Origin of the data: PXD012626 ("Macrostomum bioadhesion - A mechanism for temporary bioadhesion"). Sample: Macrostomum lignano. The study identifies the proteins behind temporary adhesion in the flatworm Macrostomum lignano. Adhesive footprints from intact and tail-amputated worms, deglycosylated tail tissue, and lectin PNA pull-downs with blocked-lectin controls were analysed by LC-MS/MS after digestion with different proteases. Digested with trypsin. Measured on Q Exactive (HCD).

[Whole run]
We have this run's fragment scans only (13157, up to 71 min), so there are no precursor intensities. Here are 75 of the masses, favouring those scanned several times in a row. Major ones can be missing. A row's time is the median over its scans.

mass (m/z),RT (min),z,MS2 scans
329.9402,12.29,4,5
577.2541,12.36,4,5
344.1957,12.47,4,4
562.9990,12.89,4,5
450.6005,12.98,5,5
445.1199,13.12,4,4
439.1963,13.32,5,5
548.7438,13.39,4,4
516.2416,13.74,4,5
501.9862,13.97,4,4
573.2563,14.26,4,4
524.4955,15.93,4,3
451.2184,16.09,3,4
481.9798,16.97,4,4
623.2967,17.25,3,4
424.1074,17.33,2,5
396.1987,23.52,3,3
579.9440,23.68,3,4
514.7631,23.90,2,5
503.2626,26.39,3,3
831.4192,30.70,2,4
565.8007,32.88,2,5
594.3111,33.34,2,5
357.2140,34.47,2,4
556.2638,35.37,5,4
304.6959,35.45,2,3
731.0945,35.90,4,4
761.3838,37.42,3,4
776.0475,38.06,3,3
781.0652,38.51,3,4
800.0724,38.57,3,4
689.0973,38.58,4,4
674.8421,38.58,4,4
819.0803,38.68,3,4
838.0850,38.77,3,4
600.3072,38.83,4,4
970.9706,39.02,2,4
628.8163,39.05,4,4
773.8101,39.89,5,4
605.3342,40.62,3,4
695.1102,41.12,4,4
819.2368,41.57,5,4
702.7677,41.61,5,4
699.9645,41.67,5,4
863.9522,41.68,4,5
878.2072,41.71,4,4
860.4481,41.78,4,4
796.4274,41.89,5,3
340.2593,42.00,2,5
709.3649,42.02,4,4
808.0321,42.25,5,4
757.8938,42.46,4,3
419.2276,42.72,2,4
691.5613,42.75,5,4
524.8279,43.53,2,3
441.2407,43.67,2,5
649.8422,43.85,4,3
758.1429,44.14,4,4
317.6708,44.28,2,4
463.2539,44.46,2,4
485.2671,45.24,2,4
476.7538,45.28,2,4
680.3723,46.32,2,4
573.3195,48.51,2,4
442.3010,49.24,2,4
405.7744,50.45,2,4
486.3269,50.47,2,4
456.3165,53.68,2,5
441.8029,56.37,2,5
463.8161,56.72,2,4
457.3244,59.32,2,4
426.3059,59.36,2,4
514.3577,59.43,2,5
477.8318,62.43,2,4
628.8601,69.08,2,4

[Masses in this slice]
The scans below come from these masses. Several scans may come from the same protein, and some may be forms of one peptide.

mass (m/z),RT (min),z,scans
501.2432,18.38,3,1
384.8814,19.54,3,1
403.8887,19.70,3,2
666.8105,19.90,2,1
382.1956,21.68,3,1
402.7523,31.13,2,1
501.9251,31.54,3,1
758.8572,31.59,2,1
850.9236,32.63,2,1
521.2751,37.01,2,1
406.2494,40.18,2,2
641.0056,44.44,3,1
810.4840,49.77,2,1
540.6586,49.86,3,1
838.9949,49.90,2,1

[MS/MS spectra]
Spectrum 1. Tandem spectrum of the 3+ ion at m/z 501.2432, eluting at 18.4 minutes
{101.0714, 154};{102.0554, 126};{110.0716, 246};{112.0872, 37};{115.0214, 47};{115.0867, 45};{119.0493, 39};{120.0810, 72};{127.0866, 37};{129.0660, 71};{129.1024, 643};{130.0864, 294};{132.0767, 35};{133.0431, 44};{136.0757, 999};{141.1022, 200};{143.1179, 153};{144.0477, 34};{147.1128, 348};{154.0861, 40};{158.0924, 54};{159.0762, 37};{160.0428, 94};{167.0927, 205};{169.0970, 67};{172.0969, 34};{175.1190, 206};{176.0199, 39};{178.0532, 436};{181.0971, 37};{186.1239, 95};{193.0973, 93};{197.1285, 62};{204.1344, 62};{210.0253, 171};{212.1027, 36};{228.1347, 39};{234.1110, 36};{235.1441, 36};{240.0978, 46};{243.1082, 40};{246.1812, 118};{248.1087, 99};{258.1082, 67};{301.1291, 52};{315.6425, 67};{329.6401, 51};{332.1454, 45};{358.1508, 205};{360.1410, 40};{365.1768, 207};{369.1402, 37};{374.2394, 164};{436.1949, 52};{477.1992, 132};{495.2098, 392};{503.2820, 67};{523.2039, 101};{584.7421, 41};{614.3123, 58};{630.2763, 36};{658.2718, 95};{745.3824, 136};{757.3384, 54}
Fragment assignments:
ion	m/z
y1	147.1128
y2	246.1812
y4	374.2394
y5	503.2820
y7	745.3824
b2	358.1508
b3	495.2098
b3++	248.1087
b4	658.2718
b4++	329.6401
b5	757.3384
b6++	436.1949
y1-H2O	129.1024
y1-NH3	130.0864
y6-NH3	614.3123
b3-H2O	477.1992
b9-NH3++	584.7421
a4	630.2763
internal GA	129.0660
internal GAV	228.1347
internal QE-H2O	240.0978
internal NQ	243.1082
internal QE	258.1082
internal HY	301.1291
internal H[+57.0215]H	332.1454
imm. Q	101.0714
imm. E	102.0554
imm. H	110.0716
imm. Y	136.0757
ID: YH[+57.0215]HYVNQEGAVK, 30%; or [+57.0215]-YHHYVNQEGAVK, 25%; or YHH[+57.0215]YVNQEGAVK, 20%

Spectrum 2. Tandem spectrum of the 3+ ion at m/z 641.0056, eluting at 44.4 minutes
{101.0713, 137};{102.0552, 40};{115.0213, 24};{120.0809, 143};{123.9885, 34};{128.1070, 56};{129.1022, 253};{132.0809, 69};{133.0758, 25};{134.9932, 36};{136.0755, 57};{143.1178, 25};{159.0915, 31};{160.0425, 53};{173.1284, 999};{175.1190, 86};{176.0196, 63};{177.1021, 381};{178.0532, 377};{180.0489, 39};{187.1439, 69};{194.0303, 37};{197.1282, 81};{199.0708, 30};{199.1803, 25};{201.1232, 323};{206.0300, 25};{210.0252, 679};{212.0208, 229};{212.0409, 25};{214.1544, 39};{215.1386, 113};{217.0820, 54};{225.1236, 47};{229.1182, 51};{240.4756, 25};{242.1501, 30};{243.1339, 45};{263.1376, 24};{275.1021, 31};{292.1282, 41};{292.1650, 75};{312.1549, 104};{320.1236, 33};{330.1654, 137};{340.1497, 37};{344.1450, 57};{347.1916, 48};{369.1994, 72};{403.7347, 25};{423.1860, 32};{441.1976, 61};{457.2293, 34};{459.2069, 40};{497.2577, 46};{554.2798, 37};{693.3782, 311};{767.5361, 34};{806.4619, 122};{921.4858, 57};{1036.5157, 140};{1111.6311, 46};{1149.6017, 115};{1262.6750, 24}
Fragment assignments:
ion	m/z
y1	175.1190
y2	369.1994
y3	497.2577
y5	693.3782
y5++	347.1916
y6	806.4619
y6++	403.7347
y7	921.4858
y8	1036.5157
y9	1149.6017
y10	1262.6750
b2	201.1232
b3	330.1654
b3-H2O	312.1549
a2	173.1284
internal LDD	344.1450
internal DDLP	441.1976
internal VELD	457.2293
internal ELDT	459.2069
imm. Q	101.0713
imm. E	102.0552
ID: TVELDTLLDDLPVQH[+57.0215]R, 90%

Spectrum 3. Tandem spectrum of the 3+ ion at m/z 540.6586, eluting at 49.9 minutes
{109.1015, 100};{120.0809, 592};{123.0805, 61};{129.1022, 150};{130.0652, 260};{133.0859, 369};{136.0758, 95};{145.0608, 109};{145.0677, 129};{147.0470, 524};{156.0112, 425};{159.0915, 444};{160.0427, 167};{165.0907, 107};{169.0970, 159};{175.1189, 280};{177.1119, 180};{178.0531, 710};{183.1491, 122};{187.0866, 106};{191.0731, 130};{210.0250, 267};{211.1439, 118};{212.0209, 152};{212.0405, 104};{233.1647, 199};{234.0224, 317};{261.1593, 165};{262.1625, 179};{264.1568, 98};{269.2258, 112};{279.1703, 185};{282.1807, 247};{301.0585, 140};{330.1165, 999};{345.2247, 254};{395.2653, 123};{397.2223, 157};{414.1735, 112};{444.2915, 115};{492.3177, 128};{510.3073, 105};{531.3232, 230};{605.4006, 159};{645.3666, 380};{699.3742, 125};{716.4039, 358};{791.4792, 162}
Fragment assignments:
ion	m/z
y1	175.1189
y3	345.2247
y4	444.2915
y5	531.3232
y6	645.3666
y7	716.4039
b2	211.1439
b3	282.1807
b4	395.2653
b5	492.3177
b6	605.4006
b7	791.4792
y7-NH3	699.3742
a2	183.1491
internal PIW	397.2223
internal LPIW	510.3073
imm. W	159.0915
ID: IPALPIWLANSVVAR, 99%

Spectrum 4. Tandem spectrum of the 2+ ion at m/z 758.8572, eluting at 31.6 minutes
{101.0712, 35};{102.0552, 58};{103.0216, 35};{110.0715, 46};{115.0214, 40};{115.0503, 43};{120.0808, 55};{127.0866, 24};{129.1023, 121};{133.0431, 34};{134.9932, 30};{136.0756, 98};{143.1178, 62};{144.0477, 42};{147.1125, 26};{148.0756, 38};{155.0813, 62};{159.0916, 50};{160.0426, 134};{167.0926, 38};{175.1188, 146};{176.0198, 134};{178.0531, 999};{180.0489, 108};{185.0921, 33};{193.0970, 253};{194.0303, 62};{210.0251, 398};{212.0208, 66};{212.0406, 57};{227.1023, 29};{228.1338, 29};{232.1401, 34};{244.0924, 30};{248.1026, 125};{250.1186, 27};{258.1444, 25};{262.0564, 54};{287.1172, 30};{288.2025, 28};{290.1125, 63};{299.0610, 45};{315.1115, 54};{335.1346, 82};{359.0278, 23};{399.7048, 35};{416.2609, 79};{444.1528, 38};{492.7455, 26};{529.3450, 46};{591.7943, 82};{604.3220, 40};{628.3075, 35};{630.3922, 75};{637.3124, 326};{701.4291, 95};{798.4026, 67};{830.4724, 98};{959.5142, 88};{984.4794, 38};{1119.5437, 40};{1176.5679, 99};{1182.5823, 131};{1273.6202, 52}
Fragment assignments:
ion	m/z
y1	175.1188
y2	288.2025
y4	416.2609
y5	529.3450
y6	630.3922
y7	701.4291
y8	830.4724
y9	959.5142
y10	1119.5437
y11	1176.5679
y12	1273.6202
y12++	637.3124
b2	115.0503
b3	244.0924
y12-H2O++	628.3075
internal PGC[+57.0215]	315.1115
internal EPGC[+57.0215]	444.1528
imm. E	102.0552
imm. C(cam)	133.0431
ID: GGEPGC[+57.0215]EEATLGALR, 99%

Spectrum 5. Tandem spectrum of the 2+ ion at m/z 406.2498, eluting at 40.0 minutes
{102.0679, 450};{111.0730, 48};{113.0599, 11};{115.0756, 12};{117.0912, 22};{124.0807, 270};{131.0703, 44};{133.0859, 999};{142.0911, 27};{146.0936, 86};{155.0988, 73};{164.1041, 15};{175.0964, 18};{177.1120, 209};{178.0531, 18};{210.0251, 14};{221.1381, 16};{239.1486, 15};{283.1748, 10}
Fragment assignments: none
ID: unassigned

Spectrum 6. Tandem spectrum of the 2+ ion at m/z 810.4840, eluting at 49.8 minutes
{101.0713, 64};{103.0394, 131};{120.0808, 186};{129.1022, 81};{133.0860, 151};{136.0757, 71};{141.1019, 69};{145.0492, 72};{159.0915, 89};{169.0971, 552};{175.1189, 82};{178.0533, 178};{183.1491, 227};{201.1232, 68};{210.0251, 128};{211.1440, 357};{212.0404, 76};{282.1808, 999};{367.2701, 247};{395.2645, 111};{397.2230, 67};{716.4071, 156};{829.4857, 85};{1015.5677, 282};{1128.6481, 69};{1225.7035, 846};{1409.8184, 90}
Same neutral mass as scan 3, in a different charge state and at about the same time. Recurring here: scan 3's b2, b3, b4, y1 and y7.
Fragment assignments:
ion	m/z
y1	175.1189
y7	716.4071
y8	829.4857
y9	1015.5677
y10	1128.6481
y11	1225.7035
y13	1409.8184
b2	211.1440
b3	282.1808
b4	395.2645
a2	183.1491
a4	367.2701
internal PA-CO	141.1019
internal PA	169.0971
internal PIW	397.2230
imm. W	159.0915
ID: IPALPIWLANSVVAR, 99%

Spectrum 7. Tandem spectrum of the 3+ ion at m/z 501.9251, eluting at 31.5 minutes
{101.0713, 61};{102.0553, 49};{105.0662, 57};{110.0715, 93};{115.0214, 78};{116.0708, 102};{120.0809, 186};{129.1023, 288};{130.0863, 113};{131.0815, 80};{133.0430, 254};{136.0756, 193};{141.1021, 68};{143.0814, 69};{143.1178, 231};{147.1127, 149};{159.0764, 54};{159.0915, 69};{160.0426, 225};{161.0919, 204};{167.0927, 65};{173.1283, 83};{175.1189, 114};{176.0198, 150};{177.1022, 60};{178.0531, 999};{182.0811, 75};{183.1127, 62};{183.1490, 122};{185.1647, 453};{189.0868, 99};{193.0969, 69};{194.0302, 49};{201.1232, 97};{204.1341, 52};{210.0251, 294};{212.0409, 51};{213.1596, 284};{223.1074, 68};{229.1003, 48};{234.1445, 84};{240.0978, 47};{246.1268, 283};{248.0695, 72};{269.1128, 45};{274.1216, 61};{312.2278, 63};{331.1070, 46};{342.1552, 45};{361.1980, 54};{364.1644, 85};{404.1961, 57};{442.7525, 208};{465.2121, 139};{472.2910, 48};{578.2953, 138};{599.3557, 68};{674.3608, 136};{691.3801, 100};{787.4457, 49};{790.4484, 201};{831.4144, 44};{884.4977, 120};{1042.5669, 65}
Fragment assignments:
ion	m/z
y1	147.1127
y2	234.1445
y6	674.3608
y7	787.4457
y8	884.4977
y8++	442.7525
y10	1042.5669
b2	189.0868
y1-H2O	129.1023
y1-NH3	130.0863
b3-H2O	331.1070
a2	161.0919
imm. H	110.0715
imm. F	120.0809
imm. C(cam)	133.0430
ID: TSC[+57.0215]ISAPIGHFVSK, 99%

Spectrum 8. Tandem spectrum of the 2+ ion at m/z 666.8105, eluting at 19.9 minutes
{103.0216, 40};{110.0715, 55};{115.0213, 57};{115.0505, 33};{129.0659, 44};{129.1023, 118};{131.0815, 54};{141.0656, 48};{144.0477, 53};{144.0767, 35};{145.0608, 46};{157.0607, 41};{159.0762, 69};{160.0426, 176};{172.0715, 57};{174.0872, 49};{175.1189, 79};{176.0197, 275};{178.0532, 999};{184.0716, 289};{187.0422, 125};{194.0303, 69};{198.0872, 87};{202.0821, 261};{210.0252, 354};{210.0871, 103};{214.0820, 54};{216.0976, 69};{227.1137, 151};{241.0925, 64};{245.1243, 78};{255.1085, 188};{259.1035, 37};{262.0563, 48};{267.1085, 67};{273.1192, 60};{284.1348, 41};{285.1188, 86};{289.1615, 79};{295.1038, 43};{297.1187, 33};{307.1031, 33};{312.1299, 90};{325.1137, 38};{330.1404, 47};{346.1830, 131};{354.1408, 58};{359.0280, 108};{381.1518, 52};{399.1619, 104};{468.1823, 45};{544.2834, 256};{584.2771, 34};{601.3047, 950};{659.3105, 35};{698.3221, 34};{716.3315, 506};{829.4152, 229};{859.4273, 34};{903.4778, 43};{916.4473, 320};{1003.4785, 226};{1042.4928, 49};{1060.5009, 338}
Fragment assignments:
ion	m/z
y1	175.1189
y3	289.1615
y4	346.1830
y6	544.2834
y7	601.3047
y8	716.3315
y9	829.4152
y10	916.4473
y11	1003.4785
y12	1060.5009
b2	115.0505
b3	202.0821
b4	273.1192
b5	330.1404
y7-NH3	584.2771
y8-H2O	698.3221
y12-H2O	1042.4928
b3-H2O	184.0716
b4-H2O	255.1085
b5-H2O	312.1299
b6-H2O	399.1619
a3	174.0872
a4	245.1243
internal AG	129.0659
internal SA-CO	131.0815
internal SA-H2O	141.0656
internal GS	145.0608
internal SA	159.0762
internal GGG	172.0715
internal GSA-H2O	198.0872
internal GSA	216.0976
ID: GGSAGSSLDGPTGGGR, 99%

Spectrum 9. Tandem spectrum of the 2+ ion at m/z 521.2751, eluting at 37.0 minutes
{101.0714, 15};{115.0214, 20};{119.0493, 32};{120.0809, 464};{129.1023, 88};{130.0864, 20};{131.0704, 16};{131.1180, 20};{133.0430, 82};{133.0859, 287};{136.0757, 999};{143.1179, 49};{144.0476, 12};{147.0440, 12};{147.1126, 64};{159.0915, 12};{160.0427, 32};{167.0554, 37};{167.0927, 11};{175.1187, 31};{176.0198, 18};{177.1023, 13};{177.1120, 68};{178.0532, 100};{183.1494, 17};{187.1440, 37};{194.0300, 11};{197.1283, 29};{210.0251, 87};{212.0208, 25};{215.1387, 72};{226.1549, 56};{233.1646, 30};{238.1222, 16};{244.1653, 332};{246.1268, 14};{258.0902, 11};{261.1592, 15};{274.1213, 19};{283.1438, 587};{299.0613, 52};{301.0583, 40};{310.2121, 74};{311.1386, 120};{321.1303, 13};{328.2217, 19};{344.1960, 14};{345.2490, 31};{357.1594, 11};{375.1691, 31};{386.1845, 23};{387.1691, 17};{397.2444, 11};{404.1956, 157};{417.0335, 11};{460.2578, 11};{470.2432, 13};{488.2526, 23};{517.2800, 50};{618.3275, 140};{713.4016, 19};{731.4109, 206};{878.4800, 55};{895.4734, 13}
Fragment assignments:
ion	m/z
y1	147.1126
y2	244.1653
y3	404.1956
y4	517.2800
y5	618.3275
y6	731.4109
y7	878.4800
b2	311.1386
y1-H2O	129.1023
y1-NH3	130.0864
y2-H2O	226.1549
y3-H2O	386.1845
y3-NH3	387.1691
y6-H2O	713.4016
a2	283.1438
internal LT-CO	187.1440
internal LT-H2O	197.1283
internal LT	215.1387
internal FL-CO	233.1646
internal LC[+57.0215]-CO	246.1268
internal C[+57.0215]P	258.0902
internal FL	261.1592
internal LC[+57.0215]	274.1213
internal LTL-H2O	310.2121
internal LTL	328.2217
internal TLC[+57.0215]-H2O	357.1594
internal TLC[+57.0215]	375.1691
internal LTLC[+57.0215]	488.2526
imm. F	120.0809
imm. C(cam)	133.0430
imm. Y	136.0757
ID: YFLTLC[+57.0215]PK, 99%

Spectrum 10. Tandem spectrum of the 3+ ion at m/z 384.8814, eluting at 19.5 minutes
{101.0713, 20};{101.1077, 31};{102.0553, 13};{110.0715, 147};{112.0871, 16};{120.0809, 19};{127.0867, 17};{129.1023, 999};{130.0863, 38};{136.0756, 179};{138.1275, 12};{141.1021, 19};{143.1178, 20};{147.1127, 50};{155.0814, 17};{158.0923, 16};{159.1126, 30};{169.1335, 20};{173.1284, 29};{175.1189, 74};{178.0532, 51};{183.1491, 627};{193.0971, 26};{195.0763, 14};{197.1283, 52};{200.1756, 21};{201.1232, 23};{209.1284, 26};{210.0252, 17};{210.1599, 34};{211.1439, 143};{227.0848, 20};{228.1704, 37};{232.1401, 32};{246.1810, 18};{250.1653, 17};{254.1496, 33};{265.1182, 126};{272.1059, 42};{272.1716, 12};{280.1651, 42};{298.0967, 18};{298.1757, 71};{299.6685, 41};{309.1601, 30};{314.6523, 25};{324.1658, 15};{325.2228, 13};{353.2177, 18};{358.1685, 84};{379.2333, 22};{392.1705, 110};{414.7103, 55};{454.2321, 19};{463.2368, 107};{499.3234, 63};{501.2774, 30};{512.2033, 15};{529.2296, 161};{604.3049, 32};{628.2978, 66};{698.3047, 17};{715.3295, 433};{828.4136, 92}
Fragment assignments:
ion	m/z
y1	175.1189
y2	232.1401
y3	392.1705
y4	529.2296
y4++	265.1182
y5	628.2978
y5++	314.6523
y6	715.3295
y6++	358.1685
y7	828.4136
y7++	414.7103
y8++	463.2368
y8+++	309.1601
b2	228.1704
b3	325.2228
y1-NH3	158.0923
y4-NH3	512.2033
y6-NH3	698.3047
y8-H2O++	454.2321
b2-H2O	210.1599
b2-NH3	211.1439
a1	101.1077
a2	200.1756
internal PIS-H2O	280.1651
internal PIS	298.1757
internal SVH	324.1658
imm. H	110.0715
imm. R-NH3	112.0871
ID: KVPISVHC[+57.0215]GR, 99%

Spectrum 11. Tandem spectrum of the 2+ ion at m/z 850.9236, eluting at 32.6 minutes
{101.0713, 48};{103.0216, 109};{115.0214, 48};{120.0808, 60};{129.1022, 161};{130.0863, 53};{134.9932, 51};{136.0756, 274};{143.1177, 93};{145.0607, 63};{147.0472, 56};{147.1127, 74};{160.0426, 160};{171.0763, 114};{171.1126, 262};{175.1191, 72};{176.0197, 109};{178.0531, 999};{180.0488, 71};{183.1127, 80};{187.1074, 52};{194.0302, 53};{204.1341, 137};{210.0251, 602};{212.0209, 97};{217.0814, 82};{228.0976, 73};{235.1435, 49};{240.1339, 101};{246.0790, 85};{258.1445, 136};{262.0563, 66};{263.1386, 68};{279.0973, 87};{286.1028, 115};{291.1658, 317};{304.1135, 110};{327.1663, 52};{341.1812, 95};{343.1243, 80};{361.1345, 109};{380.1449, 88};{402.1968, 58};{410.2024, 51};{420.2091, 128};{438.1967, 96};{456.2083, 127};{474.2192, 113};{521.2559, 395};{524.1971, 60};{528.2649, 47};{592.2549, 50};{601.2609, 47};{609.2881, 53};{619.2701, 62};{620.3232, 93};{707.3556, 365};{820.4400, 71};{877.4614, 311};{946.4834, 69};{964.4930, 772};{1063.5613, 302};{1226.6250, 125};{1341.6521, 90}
Fragment assignments:
ion	m/z
y1	147.1127
y2	204.1341
y3	291.1658
y4	420.2091
y5	521.2559
y6	620.3232
y7	707.3556
y8	820.4400
y9	877.4614
y10	964.4930
y11	1063.5613
y12	1226.6250
y13	1341.6521
b2	171.1126
b3	258.1445
b5	474.2192
y1-H2O	129.1022
y1-NH3	130.0863
y2-NH3	187.1074
y4-H2O	402.1968
y10-H2O	946.4834
b3-H2O	240.1339
b4-H2O	341.1812
b5-H2O	456.2083
b6-H2O	619.2701
a2	143.1177
internal GS	145.0607
internal TD	217.0814
internal YV-CO	235.1435
internal YV	263.1386
internal DY	279.0973
internal STD-H2O	286.1028
internal STD	304.1135
internal GSTD	361.1345
internal TDY	380.1449
imm. Y	136.0756
ID: LGSTDYVSGISVTESGK selected as M+1, 99%

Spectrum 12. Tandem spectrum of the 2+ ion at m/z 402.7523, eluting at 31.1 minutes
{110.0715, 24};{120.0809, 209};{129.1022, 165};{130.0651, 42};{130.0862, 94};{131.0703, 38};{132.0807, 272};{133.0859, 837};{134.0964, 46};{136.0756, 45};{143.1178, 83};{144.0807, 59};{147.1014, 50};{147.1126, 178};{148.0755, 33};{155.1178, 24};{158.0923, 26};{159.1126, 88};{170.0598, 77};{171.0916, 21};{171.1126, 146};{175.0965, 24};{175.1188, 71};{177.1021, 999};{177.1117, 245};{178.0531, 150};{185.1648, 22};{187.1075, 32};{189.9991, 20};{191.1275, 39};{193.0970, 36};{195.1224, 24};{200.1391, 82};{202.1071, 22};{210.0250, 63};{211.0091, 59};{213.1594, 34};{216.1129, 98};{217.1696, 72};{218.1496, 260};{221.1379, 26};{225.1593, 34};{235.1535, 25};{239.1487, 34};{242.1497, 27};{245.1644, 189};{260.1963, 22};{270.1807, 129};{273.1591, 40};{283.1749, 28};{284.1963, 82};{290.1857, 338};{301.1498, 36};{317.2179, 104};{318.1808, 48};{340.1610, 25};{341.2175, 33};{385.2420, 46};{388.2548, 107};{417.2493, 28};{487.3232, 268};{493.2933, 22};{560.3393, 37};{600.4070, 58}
Fragment assignments:
ion	m/z
y1	147.1126
y2	218.1496
y3	317.2179
y5	487.3232
b3	318.1808
y1-H2O	129.1022
y1-NH3	130.0862
y2-H2O	200.1391
a3	290.1857
internal VGI	270.1807
internal IVA	284.1963
internal AVGI	341.2175
imm. F	120.0809
ID: FAVGIVAK, 35%

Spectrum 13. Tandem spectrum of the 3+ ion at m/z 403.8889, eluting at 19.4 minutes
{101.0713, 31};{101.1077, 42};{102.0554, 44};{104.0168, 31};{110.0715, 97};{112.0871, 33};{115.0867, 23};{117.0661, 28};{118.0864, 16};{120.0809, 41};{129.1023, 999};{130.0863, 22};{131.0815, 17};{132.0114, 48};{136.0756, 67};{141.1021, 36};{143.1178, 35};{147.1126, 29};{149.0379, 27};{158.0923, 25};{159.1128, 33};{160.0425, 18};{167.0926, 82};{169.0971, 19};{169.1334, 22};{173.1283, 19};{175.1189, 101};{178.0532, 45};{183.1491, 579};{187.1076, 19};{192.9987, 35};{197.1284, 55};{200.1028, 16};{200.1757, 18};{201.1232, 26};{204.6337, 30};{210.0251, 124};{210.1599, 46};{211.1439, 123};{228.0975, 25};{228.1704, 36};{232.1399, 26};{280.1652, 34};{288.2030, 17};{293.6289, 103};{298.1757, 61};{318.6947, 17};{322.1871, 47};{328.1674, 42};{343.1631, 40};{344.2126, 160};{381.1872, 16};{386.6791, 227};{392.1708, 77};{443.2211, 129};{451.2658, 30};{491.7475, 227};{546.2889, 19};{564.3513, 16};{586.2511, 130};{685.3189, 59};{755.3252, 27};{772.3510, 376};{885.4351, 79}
Compared with scan 10, the neutral mass is about 57.02 Da heavier. The peaks in common include that scan's b2, y1, y2 and y3. Moved by the same mass, divided by the ion's charge: scan 10's y4 to 586.2511, y4++ to 293.6289, y5 to 685.3189, y5++ to 343.1631, y6 to 772.3510.
Fragment assignments:
ion	m/z
y1	175.1189
y2	232.1399
y3	392.1708
y4	586.2511
y4++	293.6289
y5	685.3189
y5++	343.1631
y6	772.3510
y6++	386.6791
y7	885.4351
y7++	443.2211
y8++	491.7475
y8+++	328.1674
b2	228.1704
y1-NH3	158.0923
y6-NH3	755.3252
b2-H2O	210.1599
b2-NH3	211.1439
a1	101.1077
a2	200.1757
internal PIS-H2O	280.1652
internal PIS	298.1757
internal SVH[+57.0215]	381.1872
imm. H	110.0715
imm. R-NH3	112.0871
ID: KVPISVH[+57.0215]C[+57.0215]GR, 90%

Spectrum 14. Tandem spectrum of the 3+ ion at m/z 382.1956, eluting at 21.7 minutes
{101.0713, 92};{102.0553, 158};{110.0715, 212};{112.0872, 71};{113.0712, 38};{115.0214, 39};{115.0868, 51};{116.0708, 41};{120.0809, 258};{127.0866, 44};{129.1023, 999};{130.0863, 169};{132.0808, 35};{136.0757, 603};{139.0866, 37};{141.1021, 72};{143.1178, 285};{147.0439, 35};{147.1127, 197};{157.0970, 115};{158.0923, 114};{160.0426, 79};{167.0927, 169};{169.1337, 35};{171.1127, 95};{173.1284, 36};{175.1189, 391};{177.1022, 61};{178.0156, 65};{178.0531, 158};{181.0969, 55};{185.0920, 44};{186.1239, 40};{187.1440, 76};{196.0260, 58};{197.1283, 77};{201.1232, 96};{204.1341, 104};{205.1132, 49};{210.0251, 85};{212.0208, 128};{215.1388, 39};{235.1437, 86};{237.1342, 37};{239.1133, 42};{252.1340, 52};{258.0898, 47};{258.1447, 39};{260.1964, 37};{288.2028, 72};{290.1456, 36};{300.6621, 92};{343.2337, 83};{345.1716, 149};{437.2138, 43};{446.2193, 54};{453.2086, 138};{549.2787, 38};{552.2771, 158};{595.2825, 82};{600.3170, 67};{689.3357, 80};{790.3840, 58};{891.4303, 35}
Fragment assignments:
ion	m/z
y1	175.1189
y2	290.1456
y3	453.2086
y4	552.2771
y5	689.3357
y5++	345.1716
y6	790.3840
y7	891.4303
y7++	446.2193
b2	157.0970
y1-NH3	158.0923
y7-H2O++	437.2138
b2-H2O	139.0866
a2	129.1023
internal VP-CO	169.1337
internal VP	197.1283
internal HV	237.1342
internal TH	239.1133
imm. H	110.0715
imm. R-NH3	112.0872
imm. Y	136.0757
ID: GVPTTHVYDR, 99%

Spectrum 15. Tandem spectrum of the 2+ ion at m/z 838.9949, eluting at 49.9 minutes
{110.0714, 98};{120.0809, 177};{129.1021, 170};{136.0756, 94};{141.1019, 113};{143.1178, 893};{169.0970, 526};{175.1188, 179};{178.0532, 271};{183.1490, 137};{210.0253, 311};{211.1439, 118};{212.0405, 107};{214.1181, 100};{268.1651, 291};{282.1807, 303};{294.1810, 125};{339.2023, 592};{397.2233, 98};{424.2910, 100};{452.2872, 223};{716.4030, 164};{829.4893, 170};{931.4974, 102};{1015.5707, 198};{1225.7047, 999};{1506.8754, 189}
Relative to scan 3, this peptide measures about 57.02 Da heavier. Shared peaks include that scan's y1 and y7. Moved by the same mass: that scan's b2 to 268.1651, b3 to 339.2023, b4 to 452.2872.
Fragment assignments:
ion	m/z
y1	175.1188
y7	716.4030
y8	829.4893
y9	1015.5707
y11	1225.7047
y14	1506.8754
b2	268.1651
b3	339.2023
b4	452.2872
a1	143.1178
a4	424.2910
internal PA-CO	141.1019
internal PA	169.0970
internal LP-CO	183.1490
internal LP	211.1439
internal PAL	282.1807
internal PIW	397.2233
ID: [+57.0215]-IPALPIWLANSVVAR, 85%

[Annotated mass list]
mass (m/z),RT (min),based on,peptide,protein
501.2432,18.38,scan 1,YH[+57.0215]HYVNQEGAVK (only a guess),"MACPF domain-containing protein (A0A267FHC7), if the peptide is right"
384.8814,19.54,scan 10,KVPISVHC[+57.0215]GR,RRM domain-containing protein (A0A1I8IK11)
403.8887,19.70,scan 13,KVPISVH[+57.0215]C[+57.0215]GR,RRM domain-containing protein (A0A1I8IK11)
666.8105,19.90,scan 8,GGSAGSSLDGPTGGGR,Uncharacterized protein (A0A267H0E9)
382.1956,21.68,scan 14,GVPTTHVYDR,Uncharacterized protein (A0A267H0E9)
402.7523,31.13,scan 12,FAVGIVAK (only a guess),"Uncharacterized protein (A0A267H0E9), if the peptide is right"
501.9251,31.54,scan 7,TSC[+57.0215]ISAPIGHFVSK,MACPF domain-containing protein (A0A267FHC7)
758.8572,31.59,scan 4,GGEPGC[+57.0215]EEATLGALR,MACPF domain-containing protein (A0A267FHC7)
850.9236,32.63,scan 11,LGSTDYVSGISVTESGK selected as M+1,MACPF domain-containing protein (A0A267FHC7)
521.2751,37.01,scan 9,YFLTLC[+57.0215]PK,RRM domain-containing protein (A0A1I8IK11)
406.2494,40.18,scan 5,"likely a PEG-type polymer or detergent, in a series 44.026 Da apart in neutral mass",-
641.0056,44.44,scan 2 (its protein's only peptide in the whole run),TVELDTLLDDLPVQH[+57.0215]R,Gelsolin (A0A1I8GIF7) (rests on one peptide)
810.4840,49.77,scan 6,IPALPIWLANSVVAR,MACPF domain-containing protein (A0A267FHC7)
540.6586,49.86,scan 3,IPALPIWLANSVVAR,MACPF domain-containing protein (A0A267FHC7)
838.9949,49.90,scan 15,[+57.0215]-IPALPIWLANSVVAR,MACPF domain-containing protein (A0A267FHC7)

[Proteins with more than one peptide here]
- Scans 3, 4, 6, 7, 11 and 15: 4 peptides of MACPF domain-containing protein (BOX15_Mlig027585g1, A0A267FHC7). These scans cover residues 678-692, 797-811, 1248-1261 and 1604-1620 of its 1685 residues. Scan 1 may belong here too.
- Scans 8 and 14: 2 peptides of Uncharacterized protein (BOX15_Mlig009694g1, A0A267H0E9). These scans cover residues 285-300 and 2114-2123 of its 3919 residues. Scan 12 may belong here too.
- Scans 9, 10 and 13: 2 peptides of RRM domain-containing protein (A0A1I8IK11). These scans cover residues 1238-1245 and 1262-1271 of its 2173 residues.